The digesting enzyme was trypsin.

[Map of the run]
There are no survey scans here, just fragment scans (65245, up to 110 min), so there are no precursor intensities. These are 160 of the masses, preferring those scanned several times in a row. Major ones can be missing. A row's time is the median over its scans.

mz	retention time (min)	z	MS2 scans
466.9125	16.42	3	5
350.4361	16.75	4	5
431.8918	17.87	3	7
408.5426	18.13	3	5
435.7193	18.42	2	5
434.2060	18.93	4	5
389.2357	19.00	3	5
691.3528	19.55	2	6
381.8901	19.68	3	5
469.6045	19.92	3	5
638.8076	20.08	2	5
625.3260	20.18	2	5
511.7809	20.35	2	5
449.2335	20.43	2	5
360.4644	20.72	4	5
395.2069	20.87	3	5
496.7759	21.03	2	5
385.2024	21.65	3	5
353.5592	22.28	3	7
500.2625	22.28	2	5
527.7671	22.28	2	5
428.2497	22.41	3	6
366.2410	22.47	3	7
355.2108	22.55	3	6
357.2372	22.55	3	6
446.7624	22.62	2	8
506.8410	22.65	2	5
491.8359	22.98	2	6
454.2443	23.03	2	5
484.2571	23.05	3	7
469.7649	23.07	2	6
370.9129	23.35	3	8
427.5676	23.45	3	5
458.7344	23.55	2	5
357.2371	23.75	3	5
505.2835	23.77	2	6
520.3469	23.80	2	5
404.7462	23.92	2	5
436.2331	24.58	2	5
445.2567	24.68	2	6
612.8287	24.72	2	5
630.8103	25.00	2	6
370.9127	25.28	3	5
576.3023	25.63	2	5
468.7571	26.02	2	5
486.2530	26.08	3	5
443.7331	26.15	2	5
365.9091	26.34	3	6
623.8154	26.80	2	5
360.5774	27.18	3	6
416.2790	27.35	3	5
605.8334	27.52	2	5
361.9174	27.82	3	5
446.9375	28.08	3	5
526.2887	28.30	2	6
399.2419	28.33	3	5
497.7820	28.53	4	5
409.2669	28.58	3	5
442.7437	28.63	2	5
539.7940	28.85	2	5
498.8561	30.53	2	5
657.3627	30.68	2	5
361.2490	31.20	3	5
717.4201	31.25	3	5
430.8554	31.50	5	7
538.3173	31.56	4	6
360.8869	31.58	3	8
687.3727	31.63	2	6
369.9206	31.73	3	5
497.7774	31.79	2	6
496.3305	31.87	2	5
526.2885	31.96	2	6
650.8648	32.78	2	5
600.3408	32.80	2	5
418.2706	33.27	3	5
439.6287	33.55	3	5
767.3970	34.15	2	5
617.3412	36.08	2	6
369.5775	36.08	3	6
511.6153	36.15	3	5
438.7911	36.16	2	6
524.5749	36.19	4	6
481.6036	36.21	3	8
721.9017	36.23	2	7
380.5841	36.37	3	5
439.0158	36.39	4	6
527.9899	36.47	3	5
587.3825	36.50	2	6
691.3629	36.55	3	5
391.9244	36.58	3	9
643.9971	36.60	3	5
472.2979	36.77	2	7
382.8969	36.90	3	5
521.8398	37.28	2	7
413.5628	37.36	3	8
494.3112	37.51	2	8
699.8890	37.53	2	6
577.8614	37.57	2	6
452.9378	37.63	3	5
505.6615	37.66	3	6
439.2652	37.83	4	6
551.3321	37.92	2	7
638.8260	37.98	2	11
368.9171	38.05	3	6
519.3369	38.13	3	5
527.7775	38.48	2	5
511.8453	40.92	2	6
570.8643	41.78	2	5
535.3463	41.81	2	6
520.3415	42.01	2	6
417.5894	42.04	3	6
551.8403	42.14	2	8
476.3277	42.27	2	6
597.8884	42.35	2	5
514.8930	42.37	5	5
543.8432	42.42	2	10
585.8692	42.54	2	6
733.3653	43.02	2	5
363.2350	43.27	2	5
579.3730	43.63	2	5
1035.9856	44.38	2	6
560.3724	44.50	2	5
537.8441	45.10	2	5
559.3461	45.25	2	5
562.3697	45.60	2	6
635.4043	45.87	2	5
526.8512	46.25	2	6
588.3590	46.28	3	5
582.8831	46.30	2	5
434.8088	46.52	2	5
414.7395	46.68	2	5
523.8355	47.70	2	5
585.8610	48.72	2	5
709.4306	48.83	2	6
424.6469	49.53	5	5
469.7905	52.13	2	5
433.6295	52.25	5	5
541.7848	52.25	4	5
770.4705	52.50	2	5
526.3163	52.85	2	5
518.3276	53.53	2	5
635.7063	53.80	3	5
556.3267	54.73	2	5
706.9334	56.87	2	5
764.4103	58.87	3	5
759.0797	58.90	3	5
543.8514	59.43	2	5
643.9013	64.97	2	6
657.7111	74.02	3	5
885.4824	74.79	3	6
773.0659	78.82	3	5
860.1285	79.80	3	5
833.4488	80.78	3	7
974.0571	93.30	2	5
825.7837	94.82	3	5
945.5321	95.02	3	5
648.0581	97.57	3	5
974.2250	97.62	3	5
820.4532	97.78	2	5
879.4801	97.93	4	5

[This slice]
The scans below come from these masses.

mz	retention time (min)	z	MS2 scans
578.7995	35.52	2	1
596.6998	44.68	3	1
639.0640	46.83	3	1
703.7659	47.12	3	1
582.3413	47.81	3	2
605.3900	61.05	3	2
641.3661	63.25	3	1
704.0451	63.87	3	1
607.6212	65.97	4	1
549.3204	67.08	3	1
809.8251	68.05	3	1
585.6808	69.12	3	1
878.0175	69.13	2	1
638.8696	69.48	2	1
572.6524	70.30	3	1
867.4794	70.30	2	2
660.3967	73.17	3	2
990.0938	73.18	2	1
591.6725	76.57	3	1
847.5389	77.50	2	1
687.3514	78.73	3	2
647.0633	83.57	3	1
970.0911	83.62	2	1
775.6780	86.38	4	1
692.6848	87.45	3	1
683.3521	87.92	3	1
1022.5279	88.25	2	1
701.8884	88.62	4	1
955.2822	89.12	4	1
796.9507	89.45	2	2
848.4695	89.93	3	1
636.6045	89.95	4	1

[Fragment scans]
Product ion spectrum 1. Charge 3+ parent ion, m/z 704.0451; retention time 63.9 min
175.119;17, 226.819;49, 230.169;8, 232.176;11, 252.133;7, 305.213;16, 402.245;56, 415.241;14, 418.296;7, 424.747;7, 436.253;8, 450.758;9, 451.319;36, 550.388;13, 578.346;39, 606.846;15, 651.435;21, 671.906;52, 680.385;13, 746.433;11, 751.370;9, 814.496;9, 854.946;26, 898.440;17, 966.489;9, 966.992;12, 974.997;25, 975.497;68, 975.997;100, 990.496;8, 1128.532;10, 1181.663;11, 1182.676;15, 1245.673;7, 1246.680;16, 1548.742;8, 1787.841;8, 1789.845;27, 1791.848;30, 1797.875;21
Proposed sequence: (+304.21)-MNK(+304.21)TEFYADLNR
Conf.: very high
Fragment matches: 175.119 y1, 305.213 intact tag, 402.245 y3, 436.253 b1, 606.846 b5 2+, 680.385 b6 2+, 751.370 y6, 854.946 b9 2+, 898.440 y7, 1128.532 y9

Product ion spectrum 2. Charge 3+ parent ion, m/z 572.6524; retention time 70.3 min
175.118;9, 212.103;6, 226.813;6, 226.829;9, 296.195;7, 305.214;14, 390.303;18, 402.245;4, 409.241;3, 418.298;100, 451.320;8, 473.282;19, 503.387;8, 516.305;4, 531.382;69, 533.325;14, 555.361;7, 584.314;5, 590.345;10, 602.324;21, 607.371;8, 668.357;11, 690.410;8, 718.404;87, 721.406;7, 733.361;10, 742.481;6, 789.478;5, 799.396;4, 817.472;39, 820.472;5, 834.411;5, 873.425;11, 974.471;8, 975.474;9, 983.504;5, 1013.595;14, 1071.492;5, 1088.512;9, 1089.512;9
Proposed sequence: (+304.21)-LIPNT(-18.01)GTMEANLR
Conf.: moderate
Close rivals: (+304.21)-LIPNTGT(-18.01)MEANLR, very low
Same sequence; the site is what is uncertain.
Fragment matches (best match): 175.118 y1, 212.103 int PN, 305.214 intact tag, 390.303 a1, 402.245 y3, 418.298 b1, 473.282 y4, 503.387 a2, 531.382 b2, 584.314 y5-H2O, 602.324 y5, 733.361 y6, 742.481 b4, 834.411 y7, 873.425 y8-H2O, 974.471 y9, 975.474 y9 isotope, 1071.492 y10-NH3, 1088.512 y10, 1089.512 y10 isotope

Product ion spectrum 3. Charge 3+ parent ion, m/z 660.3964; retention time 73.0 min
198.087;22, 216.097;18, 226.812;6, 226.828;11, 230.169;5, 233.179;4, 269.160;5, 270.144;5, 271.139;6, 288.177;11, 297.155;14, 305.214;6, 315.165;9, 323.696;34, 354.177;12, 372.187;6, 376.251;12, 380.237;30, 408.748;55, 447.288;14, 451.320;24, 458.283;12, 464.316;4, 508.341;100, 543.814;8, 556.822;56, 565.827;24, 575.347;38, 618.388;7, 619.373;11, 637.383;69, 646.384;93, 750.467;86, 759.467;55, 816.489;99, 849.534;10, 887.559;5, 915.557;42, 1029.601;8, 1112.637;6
Proposed sequence: (+304.21)-AAQALGVNTVLEGK(+304.21)
Conf.: very high
Fragment matches: 198.087 int NT-H2O, 216.097 int NT, 271.139 int AQA, 297.155 int VNT-H2O, 305.214 intact tag, 315.165 int VNT, 372.187 int GVNT, 376.251 b1, 447.288 b2, 451.320 y1, 508.341 y2, 575.347 b3, 618.388 a4, 619.373 y3-H2O, 637.383 y3, 646.384 b4, 750.467 y4, 759.467 b5, 816.489 b6, 849.534 y5, 887.559 a7, 915.557 b7, 1029.601 b8, 1112.637 b9-H2O

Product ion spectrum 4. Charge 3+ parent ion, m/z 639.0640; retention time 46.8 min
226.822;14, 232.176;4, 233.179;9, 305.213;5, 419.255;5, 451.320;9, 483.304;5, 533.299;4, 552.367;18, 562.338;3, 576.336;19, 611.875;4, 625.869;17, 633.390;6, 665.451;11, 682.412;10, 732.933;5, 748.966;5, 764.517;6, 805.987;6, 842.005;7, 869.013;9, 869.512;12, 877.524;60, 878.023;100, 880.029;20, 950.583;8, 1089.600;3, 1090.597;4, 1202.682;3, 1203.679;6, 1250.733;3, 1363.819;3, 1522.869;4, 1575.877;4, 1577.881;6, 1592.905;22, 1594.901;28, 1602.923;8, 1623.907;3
Proposed sequence: (+304.21)-NNK(+304.21)GEVITK(+304.21)
Conf.: very high
Fragment matches: 305.213 intact tag, 419.255 b1, 451.320 y1, 483.304 b3 2+, 533.299 b2, 552.367 y2, 576.336 b5 2+, 625.869 b6 2+, 633.390 prec-NH3 3+, 665.451 y3, 682.412 b7 2+, 732.933 b8 2+, 748.966 y8 2+, 764.517 y4, 950.583 y6, 1250.733 b6, 1363.819 b7

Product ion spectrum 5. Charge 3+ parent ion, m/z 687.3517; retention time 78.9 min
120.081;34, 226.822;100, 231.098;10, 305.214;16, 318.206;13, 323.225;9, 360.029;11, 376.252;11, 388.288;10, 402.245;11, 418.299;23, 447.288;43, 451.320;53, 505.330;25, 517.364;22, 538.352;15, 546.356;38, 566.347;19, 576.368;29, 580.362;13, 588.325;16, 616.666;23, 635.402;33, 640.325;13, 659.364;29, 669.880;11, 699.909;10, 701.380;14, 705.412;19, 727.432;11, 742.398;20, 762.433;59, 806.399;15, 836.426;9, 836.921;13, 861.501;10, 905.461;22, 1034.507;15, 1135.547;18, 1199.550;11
Proposed sequence: (+304.21)-TVAEGVTEYM(+15.99)AWLNR
Conf.: very high
Fragment matches: 305.214 intact tag, 402.245 y3, 505.330 b2, 576.368 b3, 588.325 y4, 659.364 y5, 705.412 b4, 742.398 y6-CH4SO, 762.433 b5, 806.399 y6, 861.501 b6, 905.461 y7-CH4SO, 1034.507 y8-CH4SO, 1135.547 y9-CH4SO, 1199.550 y9

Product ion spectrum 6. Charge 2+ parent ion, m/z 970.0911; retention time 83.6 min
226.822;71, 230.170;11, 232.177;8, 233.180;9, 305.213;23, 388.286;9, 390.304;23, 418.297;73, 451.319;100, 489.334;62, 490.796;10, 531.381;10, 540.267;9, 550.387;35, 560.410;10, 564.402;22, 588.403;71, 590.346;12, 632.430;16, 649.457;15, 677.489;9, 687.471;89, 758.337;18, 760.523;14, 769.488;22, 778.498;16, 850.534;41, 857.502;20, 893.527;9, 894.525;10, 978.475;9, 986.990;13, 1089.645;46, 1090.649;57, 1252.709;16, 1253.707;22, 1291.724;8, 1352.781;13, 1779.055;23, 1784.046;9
Proposed sequence: (+304.21)-LAVVYPVDEVVK(+304.21)
Conf.: very high
Fragment matches: 305.213 intact tag, 390.304 a1, 418.297 b1, 451.319 y1, 489.334 b2, 540.267 int PVDEV, 550.387 y2, 560.410 a3, 588.403 b3, 632.430 y3-NH3, 649.457 y3, 687.471 b4, 778.498 y4, 850.534 b5, 893.527 y5, 894.525 y5 isotope, 1089.645 y7, 1090.649 y7 isotope, 1252.709 y8, 1253.707 y8 isotope

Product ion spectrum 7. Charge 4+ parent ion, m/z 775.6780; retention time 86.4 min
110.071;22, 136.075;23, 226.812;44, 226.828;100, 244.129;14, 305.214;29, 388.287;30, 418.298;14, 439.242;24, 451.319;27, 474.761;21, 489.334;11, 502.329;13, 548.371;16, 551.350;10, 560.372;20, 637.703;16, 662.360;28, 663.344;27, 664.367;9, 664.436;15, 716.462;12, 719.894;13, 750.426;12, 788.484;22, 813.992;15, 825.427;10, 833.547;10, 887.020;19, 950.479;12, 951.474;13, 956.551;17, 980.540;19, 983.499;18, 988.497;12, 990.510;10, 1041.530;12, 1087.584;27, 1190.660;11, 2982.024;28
Proposed sequence: (+304.21)-IAALDAGADDYLSK(+304.21)PFGIGELQAR
Conf.: low
Fragment matches: 136.075 immonium Y, 305.214 intact tag, 418.298 b1, 489.334 b2, 560.372 b3, 788.484 b5, 1087.584 y10

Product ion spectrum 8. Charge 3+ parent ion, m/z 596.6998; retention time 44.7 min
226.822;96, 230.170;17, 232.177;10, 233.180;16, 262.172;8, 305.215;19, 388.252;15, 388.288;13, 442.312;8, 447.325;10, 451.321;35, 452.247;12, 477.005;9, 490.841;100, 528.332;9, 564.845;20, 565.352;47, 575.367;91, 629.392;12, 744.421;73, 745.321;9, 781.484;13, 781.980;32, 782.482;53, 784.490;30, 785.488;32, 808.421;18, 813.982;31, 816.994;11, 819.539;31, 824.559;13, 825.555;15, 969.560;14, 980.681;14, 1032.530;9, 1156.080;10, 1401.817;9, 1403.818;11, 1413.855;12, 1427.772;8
Proposed sequence: (+304.21)-M(+15.99)IQDPK(+304.21)K(+304.21)
Conf.: high
Fragment matches: 305.215 intact tag, 442.312 y2 2+, 451.321 y1, 452.247 b1, 490.841 y3 2+, 575.367 prec-CH4SO 3+, 629.392 b3-CH4SO, 744.421 b4-CH4SO, 808.421 b4, 980.681 y3

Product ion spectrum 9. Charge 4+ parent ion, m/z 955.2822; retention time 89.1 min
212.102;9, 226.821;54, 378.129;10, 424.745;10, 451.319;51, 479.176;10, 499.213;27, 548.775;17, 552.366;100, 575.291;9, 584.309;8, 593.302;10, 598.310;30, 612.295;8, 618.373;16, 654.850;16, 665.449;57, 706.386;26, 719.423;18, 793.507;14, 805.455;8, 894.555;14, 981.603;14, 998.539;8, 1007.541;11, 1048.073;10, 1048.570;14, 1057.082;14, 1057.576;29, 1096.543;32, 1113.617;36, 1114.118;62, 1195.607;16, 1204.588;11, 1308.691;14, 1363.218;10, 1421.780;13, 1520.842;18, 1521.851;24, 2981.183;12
Proposed sequence: (+304.21)-EALTFDDVLLVPAHSTVLPNTADLSTQLTK(+304.21)
Conf.: very high
Fragment matches: 212.102 int PN, 378.129 int FDD, 451.319 y1, 479.176 int TFDD, 499.213 int PNTAD, 552.366 y2, 593.302 int PAHSTV, 612.295 int PNTADL, 618.373 b3, 665.449 y3, 719.423 b4, 793.507 y4, 894.555 y5, 998.539 b16-H2O 2+, 1007.541 b16 2+, 1048.073 b17-H2O 2+, 1048.570 b17-H2O 2+ isotope, 1057.082 b17 2+, 1057.576 b17 2+ isotope, 1096.543 b7, 1113.617 b18 2+, 1114.118 b18 2+ isotope, 1195.607 b8, 1308.691 b9, 1421.780 b10, 1520.842 b11, 1521.851 b11 isotope

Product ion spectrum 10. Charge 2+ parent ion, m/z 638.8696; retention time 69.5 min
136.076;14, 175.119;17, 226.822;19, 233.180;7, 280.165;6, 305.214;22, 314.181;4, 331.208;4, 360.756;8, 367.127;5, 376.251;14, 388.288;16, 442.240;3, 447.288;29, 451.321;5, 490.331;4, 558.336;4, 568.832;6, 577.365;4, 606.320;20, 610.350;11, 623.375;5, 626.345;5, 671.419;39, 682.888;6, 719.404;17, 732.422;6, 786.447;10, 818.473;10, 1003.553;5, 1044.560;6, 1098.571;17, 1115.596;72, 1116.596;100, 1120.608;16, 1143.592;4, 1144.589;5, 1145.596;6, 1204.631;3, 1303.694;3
Proposed sequence: (+304.21)-WDIVQGVR
Conf.: very high
Fragment matches: 175.119 y1, 305.214 intact tag, 314.181 y3-NH3, 331.208 y3, 442.240 y4-NH3, 558.336 y5, 606.320 b2, 671.419 y6, 719.404 b3, 786.447 y7, 818.473 b4, 1003.553 b6

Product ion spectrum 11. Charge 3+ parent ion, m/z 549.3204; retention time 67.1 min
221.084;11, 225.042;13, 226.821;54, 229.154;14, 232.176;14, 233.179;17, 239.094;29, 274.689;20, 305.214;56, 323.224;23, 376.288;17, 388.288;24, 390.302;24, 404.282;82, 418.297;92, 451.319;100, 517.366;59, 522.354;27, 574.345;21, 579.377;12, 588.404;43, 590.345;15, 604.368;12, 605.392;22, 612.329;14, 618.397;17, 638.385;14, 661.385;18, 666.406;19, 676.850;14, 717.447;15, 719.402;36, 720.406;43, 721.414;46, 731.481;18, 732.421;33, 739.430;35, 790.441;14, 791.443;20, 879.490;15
Proposed sequence: not identified

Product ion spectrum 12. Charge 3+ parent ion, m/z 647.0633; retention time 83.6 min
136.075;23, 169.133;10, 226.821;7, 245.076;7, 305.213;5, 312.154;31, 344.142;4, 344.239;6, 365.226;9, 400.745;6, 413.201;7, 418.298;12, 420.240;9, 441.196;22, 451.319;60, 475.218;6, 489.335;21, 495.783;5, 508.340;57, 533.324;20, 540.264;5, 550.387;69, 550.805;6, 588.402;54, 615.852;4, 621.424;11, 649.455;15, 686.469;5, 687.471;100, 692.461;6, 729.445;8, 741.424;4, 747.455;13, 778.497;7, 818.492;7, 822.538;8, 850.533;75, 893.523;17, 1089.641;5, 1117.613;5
Same neutral mass as scan 6, in a different charge state and at about the same time. Shared peaks include that scan's b4, b5, y1, y2, y3, y4, y5 and y7.
Proposed sequence: (+304.21)-LAVVYPVDEVVK(+304.21)
Conf.: very high
Fragment matches: 136.075 immonium Y, 245.076 int DE, 305.213 intact tag, 312.154 int PVD, 344.142 int VDE, 418.298 b1, 441.196 int PVDE, 451.319 y1, 475.218 int YPVD, 489.335 b2, 540.264 int PVDEV, 550.387 y2, 588.402 b3, 649.455 y3, 687.471 b4, 778.497 y4, 822.538 a5, 850.533 b5, 893.523 y5, 1089.641 y7
Another precursor seems to contribute: (+304.21)-DLLTANGQIFTVQGEAIGK(+304.21) [z=4] - 508.340 y2, 533.324 b2, 621.424 y3, 692.461 y4, 747.455 b4, 818.492 b5, 1117.613 b8

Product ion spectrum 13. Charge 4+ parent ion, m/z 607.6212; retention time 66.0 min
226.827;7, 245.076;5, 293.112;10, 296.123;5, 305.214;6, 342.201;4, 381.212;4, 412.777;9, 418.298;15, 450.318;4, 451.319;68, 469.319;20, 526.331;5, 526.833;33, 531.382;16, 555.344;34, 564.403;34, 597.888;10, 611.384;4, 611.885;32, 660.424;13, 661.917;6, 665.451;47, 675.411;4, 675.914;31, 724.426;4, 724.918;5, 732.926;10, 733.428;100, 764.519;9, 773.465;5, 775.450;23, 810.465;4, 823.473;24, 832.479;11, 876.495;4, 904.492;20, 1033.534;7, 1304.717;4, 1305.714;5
Proposed sequence: (+304.21)-SK(+304.21)IN(+0.98)GLQDPTVTLK(+304.21)
Conf.: very high
Fragment matches: 305.214 intact tag, 412.777 b2 2+, 451.319 y1, 469.319 b3 2+, 526.833 b4 2+, 555.344 b5 2+, 564.403 y2, 611.885 b6 2+, 665.451 y3, 675.914 b7 2+, 724.426 b8-H2O 2+, 724.918 b8-NH3 2+, 733.428 b8 2+, 764.519 y4, 823.473 b10-H2O 2+, 832.479 b10 2+

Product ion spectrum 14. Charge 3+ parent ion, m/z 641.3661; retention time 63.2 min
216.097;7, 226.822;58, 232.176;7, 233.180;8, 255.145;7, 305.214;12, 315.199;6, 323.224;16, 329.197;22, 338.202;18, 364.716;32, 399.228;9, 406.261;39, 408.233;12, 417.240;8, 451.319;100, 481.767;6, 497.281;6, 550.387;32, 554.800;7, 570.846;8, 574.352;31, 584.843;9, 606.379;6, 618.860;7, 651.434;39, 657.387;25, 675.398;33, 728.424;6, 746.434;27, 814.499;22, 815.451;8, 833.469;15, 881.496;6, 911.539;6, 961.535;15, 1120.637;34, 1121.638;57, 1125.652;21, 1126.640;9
Proposed sequence: (+304.21)-TPATASQFYTVK(+304.21)
Conf.: very high
Fragment matches: 216.097 int SQ, 305.214 intact tag, 406.261 b1, 451.319 y1, 550.387 y2, 574.352 b3, 651.434 y3, 657.387 b4-H2O, 675.398 b4, 728.424 b5-H2O, 746.434 b5, 814.499 y4, 815.451 b6-H2O, 833.469 b6

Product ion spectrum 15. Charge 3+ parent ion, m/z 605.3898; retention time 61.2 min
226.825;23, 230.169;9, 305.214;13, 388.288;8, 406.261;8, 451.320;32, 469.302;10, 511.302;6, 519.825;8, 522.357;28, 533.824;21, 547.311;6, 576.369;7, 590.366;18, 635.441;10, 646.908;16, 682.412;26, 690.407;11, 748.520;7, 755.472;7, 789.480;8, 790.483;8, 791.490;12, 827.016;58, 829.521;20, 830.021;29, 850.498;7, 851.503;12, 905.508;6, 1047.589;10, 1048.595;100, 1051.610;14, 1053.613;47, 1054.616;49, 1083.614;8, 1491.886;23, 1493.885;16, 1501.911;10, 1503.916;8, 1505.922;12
Proposed sequence: (+304.21)-K(+304.21)AQ(+0.98)ELLAK(+304.21)
Conf.: high
Fragment matches: 305.214 intact tag, 451.320 y1, 469.302 b3 2+, 522.357 y2, 533.824 b4 2+, 590.366 b5 2+, 635.441 y3, 646.908 b6 2+, 748.520 y4

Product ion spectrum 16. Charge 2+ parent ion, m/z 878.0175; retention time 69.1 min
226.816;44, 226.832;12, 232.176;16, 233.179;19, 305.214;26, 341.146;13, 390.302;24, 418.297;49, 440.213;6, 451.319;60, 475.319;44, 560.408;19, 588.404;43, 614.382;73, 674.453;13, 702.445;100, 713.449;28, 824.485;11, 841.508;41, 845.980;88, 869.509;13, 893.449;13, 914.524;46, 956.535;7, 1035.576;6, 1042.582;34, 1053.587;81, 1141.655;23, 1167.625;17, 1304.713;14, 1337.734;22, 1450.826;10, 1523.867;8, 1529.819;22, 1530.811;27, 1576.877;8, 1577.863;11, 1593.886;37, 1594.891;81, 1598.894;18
Proposed sequence: (+304.21)-LGLNPDQVYK(+304.21)
Conf.: very high
Fragment matches: 305.214 intact tag, 341.146 int PDQ, 390.302 a1, 418.297 b1, 440.213 int LNPD, 451.319 y1, 475.319 b2, 560.408 a3, 588.404 b3, 614.382 y2, 674.453 a4, 702.445 b4, 713.449 y3, 824.485 y4-NH3, 841.508 y4, 869.509 prec-NH3 2+, 914.524 b6, 956.535 y5, 1035.576 y6-H2O, 1042.582 b7, 1053.587 y6, 1141.655 b8, 1167.625 y7, 1304.713 b9, 1337.734 y9

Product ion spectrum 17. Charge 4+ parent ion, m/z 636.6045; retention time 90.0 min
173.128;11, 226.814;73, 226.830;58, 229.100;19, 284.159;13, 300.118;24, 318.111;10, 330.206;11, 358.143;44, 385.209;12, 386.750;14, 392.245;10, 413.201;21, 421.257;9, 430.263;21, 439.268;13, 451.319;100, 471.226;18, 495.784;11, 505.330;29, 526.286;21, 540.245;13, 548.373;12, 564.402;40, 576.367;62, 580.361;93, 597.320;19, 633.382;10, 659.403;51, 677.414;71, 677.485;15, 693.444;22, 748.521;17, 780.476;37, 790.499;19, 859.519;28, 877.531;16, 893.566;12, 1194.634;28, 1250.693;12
Proposed sequence: (+304.21)-SLATLSMADVPMELSLEK(+304.21)
Conf.: very high
Fragment matches: 229.100 int PM, 318.111 int MAD, 358.143 int PME, 392.245 b1, 451.319 y1, 471.226 int PMEL, 505.330 b2, 548.373 a3, 576.367 b3, 580.361 y2, 659.403 b4-H2O, 677.414 b4, 693.444 y3, 780.476 y4, 790.499 b5, 859.519 b6-H2O, 877.531 b6, 893.566 y5, 1194.634 b9, 1250.693 y8

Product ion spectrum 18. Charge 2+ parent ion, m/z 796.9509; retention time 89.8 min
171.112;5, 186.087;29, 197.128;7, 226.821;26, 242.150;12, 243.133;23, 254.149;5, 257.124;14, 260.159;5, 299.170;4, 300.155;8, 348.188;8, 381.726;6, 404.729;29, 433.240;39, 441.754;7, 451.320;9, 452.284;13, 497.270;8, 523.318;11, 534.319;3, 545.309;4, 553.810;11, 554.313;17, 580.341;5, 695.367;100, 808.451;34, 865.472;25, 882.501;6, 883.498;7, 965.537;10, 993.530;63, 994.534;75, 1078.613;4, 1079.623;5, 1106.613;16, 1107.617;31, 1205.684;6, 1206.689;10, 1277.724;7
Proposed sequence: (+304.21)-FAGDLGQLVAGQI
Conf.: very high
Fragment matches: 171.112 int LG, 186.087 int GQ, 242.150 y2-H2O, 243.133 y2-NH3, 257.124 int AGQ, 260.159 y2, 299.170 y3-H2O, 300.155 y3-NH3, 452.284 b1, 523.318 b2, 580.341 b3, 695.367 b4, 808.451 b5, 865.472 b6, 965.537 a7, 993.530 b7, 994.534 b7 isotope, 1078.613 a8, 1079.623 a8 isotope, 1106.613 b8, 1205.684 b9

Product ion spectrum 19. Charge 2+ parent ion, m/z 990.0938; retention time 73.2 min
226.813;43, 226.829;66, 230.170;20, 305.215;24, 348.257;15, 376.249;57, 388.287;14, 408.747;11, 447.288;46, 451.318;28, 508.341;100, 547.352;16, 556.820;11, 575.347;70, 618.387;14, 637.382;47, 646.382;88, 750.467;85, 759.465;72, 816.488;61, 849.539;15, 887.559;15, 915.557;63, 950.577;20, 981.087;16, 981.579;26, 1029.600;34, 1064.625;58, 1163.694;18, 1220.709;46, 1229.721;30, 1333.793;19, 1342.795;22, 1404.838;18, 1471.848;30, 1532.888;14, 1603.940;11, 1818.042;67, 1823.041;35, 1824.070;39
The same neutral mass as scan 3, in a different charge state and at about the same time. Shared peaks include scan 3's b6, b7, b8, y1, y2, y3, y4 and y5.
Proposed sequence: (+304.21)-AAQALGVNTVLEGK(+304.21)
Conf.: very high
Fragment matches: 305.215 intact tag, 348.257 a1, 376.249 b1, 447.288 b2, 451.318 y1, 508.341 y2, 547.352 a3, 575.347 b3, 618.387 a4, 637.382 y3, 646.382 b4, 750.467 y4, 759.465 b5, 816.488 b6, 849.539 y5, 887.559 a7, 915.557 b7, 950.577 y6, 981.087 prec-H2O 2+, 981.579 prec-NH3 2+, 1029.600 b8, 1064.625 y7, 1163.694 y8, 1220.709 y9, 1229.721 b10, 1333.793 y10, 1342.795 b11, 1404.838 y11, 1471.848 b12, 1532.888 y12, 1603.940 y13

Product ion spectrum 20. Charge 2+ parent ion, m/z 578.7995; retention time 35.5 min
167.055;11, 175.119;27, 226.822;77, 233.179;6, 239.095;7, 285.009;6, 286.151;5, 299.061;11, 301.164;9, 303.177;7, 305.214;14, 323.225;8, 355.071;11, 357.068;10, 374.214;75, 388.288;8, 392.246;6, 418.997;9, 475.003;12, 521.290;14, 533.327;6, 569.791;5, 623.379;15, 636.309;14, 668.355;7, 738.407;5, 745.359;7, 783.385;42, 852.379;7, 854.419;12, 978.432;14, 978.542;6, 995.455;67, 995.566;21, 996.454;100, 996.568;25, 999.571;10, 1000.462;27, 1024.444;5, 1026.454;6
Proposed sequence: (+304.21)-SEFDAQR
Conf.: very high
Fragment matches: 175.119 y1, 286.151 y2-NH3, 303.177 y2, 305.214 intact tag, 374.214 y3, 392.246 b1, 521.290 b2, 569.791 prec-H2O 2+, 636.309 y5, 668.355 b3, 783.385 b4, 854.419 b5

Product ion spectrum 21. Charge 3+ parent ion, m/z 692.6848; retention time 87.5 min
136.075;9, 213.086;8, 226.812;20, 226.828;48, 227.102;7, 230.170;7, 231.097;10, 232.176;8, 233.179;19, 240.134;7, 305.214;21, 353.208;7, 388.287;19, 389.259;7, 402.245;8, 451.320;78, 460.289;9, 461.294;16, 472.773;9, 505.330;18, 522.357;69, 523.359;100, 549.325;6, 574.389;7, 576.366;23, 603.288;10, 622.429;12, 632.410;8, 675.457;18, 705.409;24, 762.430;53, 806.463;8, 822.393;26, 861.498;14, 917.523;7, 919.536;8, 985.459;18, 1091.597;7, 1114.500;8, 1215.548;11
Against scan 5, this peptide measures about 16.00 Da heavier. The peaks in common include scan 5's b2, b3, b4, b5, b6 and y3. Moved by the same mass: scan 5's y6 to 822.393, y9 to 1215.548.
Proposed sequence: (+304.21)-TVAEGVTEYMAW(+31.99)LNR
Conf.: high
Fragment matches: 136.075 immonium Y, 305.214 intact tag, 402.245 y3, 505.330 b2, 576.366 b3, 603.288 y4-NH3, 705.409 b4, 762.430 b5, 822.393 y6, 861.498 b6, 985.459 y7, 1091.597 b8, 1114.500 y8, 1215.548 y9

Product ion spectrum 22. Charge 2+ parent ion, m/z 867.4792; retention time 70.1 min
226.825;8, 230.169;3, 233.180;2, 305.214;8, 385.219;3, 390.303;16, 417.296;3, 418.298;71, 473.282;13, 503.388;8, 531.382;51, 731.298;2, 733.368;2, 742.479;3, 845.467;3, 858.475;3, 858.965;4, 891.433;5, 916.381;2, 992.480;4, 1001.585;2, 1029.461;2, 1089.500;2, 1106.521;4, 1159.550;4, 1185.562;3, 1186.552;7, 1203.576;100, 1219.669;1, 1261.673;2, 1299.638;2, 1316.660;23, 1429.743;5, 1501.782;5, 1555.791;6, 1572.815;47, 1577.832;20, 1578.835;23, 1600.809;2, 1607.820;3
Proposed sequence: (+304.21)-LIPNTGTMEANLR
Conf.: very high
Fragment matches: 305.214 intact tag, 385.219 y3-NH3, 390.303 a1, 418.298 b1, 473.282 y4, 503.388 a2, 531.382 b2, 733.368 y6, 742.479 b4, 858.475 prec-H2O 2+, 858.965 prec-NH3 2+, 891.433 y8, 992.480 y9, 1001.585 b7, 1089.500 y10-NH3, 1106.521 y10, 1185.562 y11-H2O, 1186.552 y11-NH3, 1203.576 y11, 1261.673 b9, 1299.638 y12-NH3, 1316.660 y12, 1429.743 b11-NH3

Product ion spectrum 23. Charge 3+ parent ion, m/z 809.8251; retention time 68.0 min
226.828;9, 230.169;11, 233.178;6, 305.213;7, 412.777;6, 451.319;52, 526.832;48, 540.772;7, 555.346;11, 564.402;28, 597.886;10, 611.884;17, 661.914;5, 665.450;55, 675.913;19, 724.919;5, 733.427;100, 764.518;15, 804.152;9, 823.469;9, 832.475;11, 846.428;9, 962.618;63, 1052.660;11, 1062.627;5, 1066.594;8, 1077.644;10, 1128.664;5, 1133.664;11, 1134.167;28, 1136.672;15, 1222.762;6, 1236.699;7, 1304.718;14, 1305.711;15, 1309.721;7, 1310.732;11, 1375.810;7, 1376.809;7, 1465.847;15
Same neutral mass as scan 13, at another charge, but 2 min later. The peaks in common include scan 13's b6 2+, b7 2+, b8 2+, b10 2+, y1, y2, y3 and y4.
Proposed sequence: (+304.21)-SK(+304.21)IN(+0.98)GLQDPTVTLK(+304.21)
Conf.: very high
Fragment matches: 305.213 intact tag, 412.777 b2 2+, 451.319 y1, 526.832 b4 2+, 555.346 b5 2+, 564.402 y2, 611.884 b6 2+, 665.450 y3, 675.913 b7 2+, 724.919 b8-NH3 2+, 733.427 b8 2+, 764.518 y4, 804.152 prec-NH3 3+, 823.469 b10-H2O 2+, 832.475 b10 2+, 962.618 y6, 1052.660 b4, 1077.644 y7, 1222.762 b6, 1375.810 y10, 1376.809 y10 isotope, 1465.847 b8

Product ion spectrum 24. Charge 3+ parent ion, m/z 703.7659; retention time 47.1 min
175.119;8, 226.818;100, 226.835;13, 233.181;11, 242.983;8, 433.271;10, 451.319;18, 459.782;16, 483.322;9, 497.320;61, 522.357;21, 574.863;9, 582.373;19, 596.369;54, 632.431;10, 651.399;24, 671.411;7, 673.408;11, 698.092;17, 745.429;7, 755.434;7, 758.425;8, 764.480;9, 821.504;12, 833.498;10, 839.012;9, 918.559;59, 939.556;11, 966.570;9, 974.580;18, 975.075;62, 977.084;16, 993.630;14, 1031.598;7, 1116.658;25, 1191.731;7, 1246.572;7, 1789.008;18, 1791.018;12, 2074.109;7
Proposed sequence: (+304.21)-QK(+304.21)QPTPGIQ(+0.98)AK(+304.21)
Conf.: very high
Fragment matches: 433.271 b1, 451.319 y1, 459.782 y6 2+, 497.320 b3 2+, 522.357 y2, 596.369 b5 2+, 651.399 y3, 673.408 b7 2+, 698.092 prec-NH3 3+, 764.480 y4, 821.504 y5, 839.012 y10 2+, 918.559 y6, 993.630 b3, 1116.658 y8, 1191.731 b5

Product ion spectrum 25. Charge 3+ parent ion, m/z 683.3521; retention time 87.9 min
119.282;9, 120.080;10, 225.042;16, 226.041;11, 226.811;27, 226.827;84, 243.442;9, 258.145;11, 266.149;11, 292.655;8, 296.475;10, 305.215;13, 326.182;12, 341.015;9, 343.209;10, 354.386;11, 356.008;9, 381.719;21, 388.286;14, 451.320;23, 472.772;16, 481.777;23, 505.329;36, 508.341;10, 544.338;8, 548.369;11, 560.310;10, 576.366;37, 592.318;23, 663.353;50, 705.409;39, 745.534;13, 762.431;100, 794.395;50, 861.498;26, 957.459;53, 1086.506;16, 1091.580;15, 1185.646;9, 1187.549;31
Compared with scan 5, the neutral mass is about 12.00 Da lighter. Shared peaks include that scan's b2, b3, b4, b5 and b6. Shifted by that mass: scan 5's y6 to 794.395, y9 to 1187.549.
Proposed sequence: (+304.21)-TVAEGVTEYMAW(+3.99)LNR
Conf.: high
Fragment matches: 258.145 int GVT, 305.215 intact tag, 505.329 b2, 548.369 a3, 576.366 b3, 592.318 y4, 663.353 y5, 705.409 b4, 762.431 b5, 794.395 y6, 861.498 b6, 957.459 y7, 1086.506 y8, 1091.580 b8, 1187.549 y9

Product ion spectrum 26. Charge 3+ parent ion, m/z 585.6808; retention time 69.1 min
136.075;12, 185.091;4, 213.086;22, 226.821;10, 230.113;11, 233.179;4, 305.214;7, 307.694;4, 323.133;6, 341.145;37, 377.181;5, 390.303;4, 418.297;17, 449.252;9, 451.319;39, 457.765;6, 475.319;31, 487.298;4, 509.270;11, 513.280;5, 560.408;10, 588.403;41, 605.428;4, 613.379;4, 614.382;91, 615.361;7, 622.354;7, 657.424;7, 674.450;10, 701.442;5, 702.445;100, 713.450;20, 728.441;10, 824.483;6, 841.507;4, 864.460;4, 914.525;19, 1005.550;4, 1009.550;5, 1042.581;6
Same neutral mass as scan 16, in a different charge state and at about the same time. Recurring here: scan 16's b3, b4, b6, b7, y1, y2, y3 and y4.
Proposed sequence: (+304.21)-LGLNPDQVYK(+304.21)
Conf.: very high
Fragment matches: 136.075 immonium Y, 185.091 int PD-CO, 213.086 int PD, 305.214 intact tag, 307.694 y2 2+, 341.145 int PDQ, 390.303 a1, 418.297 b1, 451.319 y1, 475.319 b2, 560.408 a3, 588.403 b3, 614.382 y2, 674.450 a4, 702.445 b4, 713.450 y3, 824.483 y4-NH3, 841.507 y4, 914.525 b6, 1042.581 b7
Another precursor seems to contribute: (+304.21)-M(+15.99)GLQNYLQAQIR [z=3] - 487.298 y4, 509.270 b2, 622.354 b3, 728.441 y6, 864.460 b5, 1005.550 y8

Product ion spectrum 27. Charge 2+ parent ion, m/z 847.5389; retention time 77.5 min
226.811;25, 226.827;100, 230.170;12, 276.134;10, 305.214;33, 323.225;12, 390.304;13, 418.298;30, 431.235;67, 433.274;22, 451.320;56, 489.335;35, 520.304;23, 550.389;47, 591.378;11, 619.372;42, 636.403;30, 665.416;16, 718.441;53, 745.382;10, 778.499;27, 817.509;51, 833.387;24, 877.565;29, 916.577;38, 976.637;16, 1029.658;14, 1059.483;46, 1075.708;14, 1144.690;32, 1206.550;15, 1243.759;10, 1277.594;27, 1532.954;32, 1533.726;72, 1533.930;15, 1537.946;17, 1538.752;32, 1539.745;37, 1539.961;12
Proposed sequence: (+304.21)-QSVVVVLDVK(+304.21)
Conf.: very high
Fragment matches: 305.214 intact tag, 433.274 b1, 451.320 y1, 520.304 b2, 550.389 y2, 591.378 a3, 619.372 b3, 665.416 y3, 718.441 b4, 778.499 y4, 817.509 b5, 877.565 y5, 916.577 b6, 976.637 y6, 1029.658 b7, 1075.708 y7, 1144.690 b8, 1243.759 b9
Another precursor seems to contribute: (+304.21)-LAFPEWTDQQR [z=2] - 431.235 y3, 489.335 b2, 636.403 b3, 833.387 y6, 1059.483 y8, 1206.550 y9, 1277.594 y10

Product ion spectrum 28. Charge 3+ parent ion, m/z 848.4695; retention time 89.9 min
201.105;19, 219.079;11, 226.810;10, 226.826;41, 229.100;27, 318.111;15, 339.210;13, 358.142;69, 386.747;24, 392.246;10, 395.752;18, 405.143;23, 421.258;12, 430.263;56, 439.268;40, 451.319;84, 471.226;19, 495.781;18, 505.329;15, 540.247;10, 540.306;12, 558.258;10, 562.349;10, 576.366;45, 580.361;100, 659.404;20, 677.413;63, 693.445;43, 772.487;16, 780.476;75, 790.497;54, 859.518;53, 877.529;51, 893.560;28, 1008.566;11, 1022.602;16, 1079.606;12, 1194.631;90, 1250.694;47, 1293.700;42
Same neutral mass as scan 17, in a different charge state and at about the same time. The peaks in common include scan 17's b6, b9, y1, y2, y3, y4, y5 and y8.
Proposed sequence: (+304.21)-SLATLSMADVPMELSLEK(+304.21)
Conf.: very high
Fragment matches: 201.105 int PM-CO, 219.079 int SM, 229.100 int PM, 318.111 int MAD, 358.142 int PME, 392.246 b1, 405.143 int SMAD, 451.319 y1, 471.226 int PMEL, 505.329 b2, 558.258 int PMELS, 562.349 y2-H2O, 576.366 b3, 580.361 y2, 659.404 b4-H2O, 677.413 b4, 693.445 y3, 772.487 b5-H2O, 780.476 y4, 790.497 b5, 859.518 b6-H2O, 877.529 b6, 893.560 y5, 1008.566 b7, 1022.602 y6, 1079.606 b8, 1194.631 b9, 1250.694 y8, 1293.700 b10

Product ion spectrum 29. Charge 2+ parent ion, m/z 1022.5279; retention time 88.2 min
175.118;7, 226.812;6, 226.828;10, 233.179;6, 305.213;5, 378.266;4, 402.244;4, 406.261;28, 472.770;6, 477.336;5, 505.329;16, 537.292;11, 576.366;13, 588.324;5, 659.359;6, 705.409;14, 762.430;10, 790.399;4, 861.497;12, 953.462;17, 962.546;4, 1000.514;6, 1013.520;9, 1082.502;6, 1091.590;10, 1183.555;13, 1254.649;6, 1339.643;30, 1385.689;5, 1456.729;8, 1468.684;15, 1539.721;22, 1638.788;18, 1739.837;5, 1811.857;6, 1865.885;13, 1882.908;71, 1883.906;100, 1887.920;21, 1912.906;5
Relative to scan 25, this peptide measures about 3.99 Da lighter. Shared peaks include scan 25's b2, b3, b4, b5, b6 and b8. Moved by the same mass: scan 25's y4 to 588.324, y5 to 659.359, y6 to 790.399, y7 to 953.462, y8 to 1082.502.
Proposed sequence: (+304.21)-TVAEGVTEYMAWLNR
Conf.: very high
Fragment matches: 175.118 y1, 305.213 intact tag, 378.266 a1, 402.244 y3, 406.261 b1, 477.336 a2, 505.329 b2, 576.366 b3, 588.324 y4, 659.359 y5, 705.409 b4, 762.430 b5, 790.399 y6, 861.497 b6, 953.462 y7, 962.546 b7, 1013.520 prec-H2O 2+, 1082.502 y8, 1091.590 b8, 1183.555 y9, 1254.649 b9, 1339.643 y11, 1385.689 b10, 1456.729 b11, 1468.684 y12, 1539.721 y13, 1638.788 y14

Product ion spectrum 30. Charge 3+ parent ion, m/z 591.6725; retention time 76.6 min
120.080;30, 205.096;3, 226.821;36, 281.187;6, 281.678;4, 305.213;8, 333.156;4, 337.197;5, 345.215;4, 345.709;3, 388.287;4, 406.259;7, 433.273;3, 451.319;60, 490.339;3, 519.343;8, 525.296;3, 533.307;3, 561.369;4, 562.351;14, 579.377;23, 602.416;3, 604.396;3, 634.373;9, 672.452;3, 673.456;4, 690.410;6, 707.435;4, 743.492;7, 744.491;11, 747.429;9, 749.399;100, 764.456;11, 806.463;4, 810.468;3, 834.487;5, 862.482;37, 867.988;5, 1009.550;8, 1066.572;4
Proposed sequence: (+304.21)-TLDDIFGQQK(+304.21)
Conf.: very high
Fragment matches: 120.080 immonium F, 205.096 int FG, 281.678 y2-NH3 2+, 305.213 intact tag, 333.156 int FGQ, 345.709 y3-NH3 2+, 406.259 b1, 451.319 y1, 519.343 b2, 561.369 y2-H2O, 562.351 y2-NH3, 579.377 y2, 634.373 b3, 690.410 y3-NH3, 707.435 y3, 747.429 y4-NH3, 749.399 b4, 764.456 y4, 834.487 a5, 862.482 b5, 1009.550 b6, 1066.572 b7

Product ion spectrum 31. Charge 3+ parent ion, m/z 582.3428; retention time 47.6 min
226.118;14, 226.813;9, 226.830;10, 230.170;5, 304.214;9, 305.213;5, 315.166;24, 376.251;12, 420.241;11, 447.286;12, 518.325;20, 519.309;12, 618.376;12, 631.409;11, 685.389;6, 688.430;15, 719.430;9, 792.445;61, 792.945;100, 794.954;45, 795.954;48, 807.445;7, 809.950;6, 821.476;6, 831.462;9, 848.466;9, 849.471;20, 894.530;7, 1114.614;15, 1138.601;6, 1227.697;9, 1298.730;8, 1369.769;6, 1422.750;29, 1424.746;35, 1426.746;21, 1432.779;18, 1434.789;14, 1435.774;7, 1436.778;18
Proposed sequence: (+304.21)-AAALGYGTEK(+304.21)R
Conf.: very high
Fragment matches: 304.214 y2 2+, 305.213 intact tag, 376.251 b1, 447.286 b2, 518.325 b3, 631.409 b4, 685.389 y10 2+, 688.430 b5, 719.430 y3-NH3, 894.530 y5, 1114.614 y7, 1138.601 b9, 1227.697 y8, 1298.730 y9, 1369.769 y10

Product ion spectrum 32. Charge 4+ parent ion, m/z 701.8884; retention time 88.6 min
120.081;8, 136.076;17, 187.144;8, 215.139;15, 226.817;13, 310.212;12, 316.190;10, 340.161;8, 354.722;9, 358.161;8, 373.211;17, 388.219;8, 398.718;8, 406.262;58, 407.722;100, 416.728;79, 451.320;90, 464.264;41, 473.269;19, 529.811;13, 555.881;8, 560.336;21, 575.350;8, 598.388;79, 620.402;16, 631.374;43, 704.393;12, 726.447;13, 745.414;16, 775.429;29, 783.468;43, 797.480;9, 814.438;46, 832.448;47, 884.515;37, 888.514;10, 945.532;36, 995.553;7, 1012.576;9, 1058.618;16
Proposed sequence: (+304.21)-TPGANSLLLTIEDYQTGQFK(+304.21)
Conf.: very high
Fragment matches: 120.081 immonium F, 136.076 immonium Y, 187.144 int LT-CO, 215.139 int LT, 340.161 int PGAN, 358.161 int IED, 406.262 b1, 451.320 y1, 560.336 b3, 598.388 y2, 631.374 b4, 726.447 y3, 745.414 b5, 783.468 y4, 814.438 b6-H2O, 832.448 b6, 884.515 y5, 945.532 b7, 995.553 y6-NH3, 1012.576 y6, 1058.618 b8

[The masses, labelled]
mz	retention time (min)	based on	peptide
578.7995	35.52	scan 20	(+304.21)-SEFDAQR
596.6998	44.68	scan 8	(+304.21)-M(+15.99)IQDPK(+304.21)K(+304.21)
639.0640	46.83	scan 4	(+304.21)-NNK(+304.21)GEVITK(+304.21)
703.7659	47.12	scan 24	(+304.21)-QK(+304.21)QPTPGIQ(+0.98)AK(+304.21)
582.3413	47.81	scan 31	(+304.21)-AAALGYGTEK(+304.21)R
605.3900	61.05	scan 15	(+304.21)-K(+304.21)AQ(+0.98)ELLAK(+304.21)
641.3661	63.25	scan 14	(+304.21)-TPATASQFYTVK(+304.21)
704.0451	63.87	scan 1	(+304.21)-MNK(+304.21)TEFYADLNR
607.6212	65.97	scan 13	(+304.21)-SK(+304.21)IN(+0.98)GLQDPTVTLK(+304.21)
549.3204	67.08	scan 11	unknown
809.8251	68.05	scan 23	(+304.21)-SK(+304.21)IN(+0.98)GLQDPTVTLK(+304.21)
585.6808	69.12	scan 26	(+304.21)-LGLNPDQVYK(+304.21)
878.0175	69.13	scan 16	(+304.21)-LGLNPDQVYK(+304.21)
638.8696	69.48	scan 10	(+304.21)-WDIVQGVR
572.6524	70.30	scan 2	(+304.21)-LIPNT(-18.01)GTMEANLR (site uncertain)
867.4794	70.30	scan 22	(+304.21)-LIPNTGTMEANLR
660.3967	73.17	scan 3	(+304.21)-AAQALGVNTVLEGK(+304.21)
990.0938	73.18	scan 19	(+304.21)-AAQALGVNTVLEGK(+304.21)
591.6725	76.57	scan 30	(+304.21)-TLDDIFGQQK(+304.21)
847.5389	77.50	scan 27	(+304.21)-QSVVVVLDVK(+304.21)
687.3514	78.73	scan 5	(+304.21)-TVAEGVTEYM(+15.99)AWLNR
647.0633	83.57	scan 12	(+304.21)-LAVVYPVDEVVK(+304.21)
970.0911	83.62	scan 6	(+304.21)-LAVVYPVDEVVK(+304.21)
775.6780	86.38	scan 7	(+304.21)-IAALDAGADDYLSK(+304.21)PFGIGELQAR (uncertain)
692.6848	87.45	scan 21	(+304.21)-TVAEGVTEYMAW(+31.99)LNR
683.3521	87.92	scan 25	(+304.21)-TVAEGVTEYMAW(+3.99)LNR
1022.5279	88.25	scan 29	(+304.21)-TVAEGVTEYMAWLNR
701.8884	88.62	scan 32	(+304.21)-TPGANSLLLTIEDYQTGQFK(+304.21)
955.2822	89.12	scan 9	(+304.21)-EALTFDDVLLVPAHSTVLPNTADLSTQLTK(+304.21)
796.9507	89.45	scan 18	(+304.21)-FAGDLGQLVAGQI
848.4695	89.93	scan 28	(+304.21)-SLATLSMADVPMELSLEK(+304.21)
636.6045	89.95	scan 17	(+304.21)-SLATLSMADVPMELSLEK(+304.21)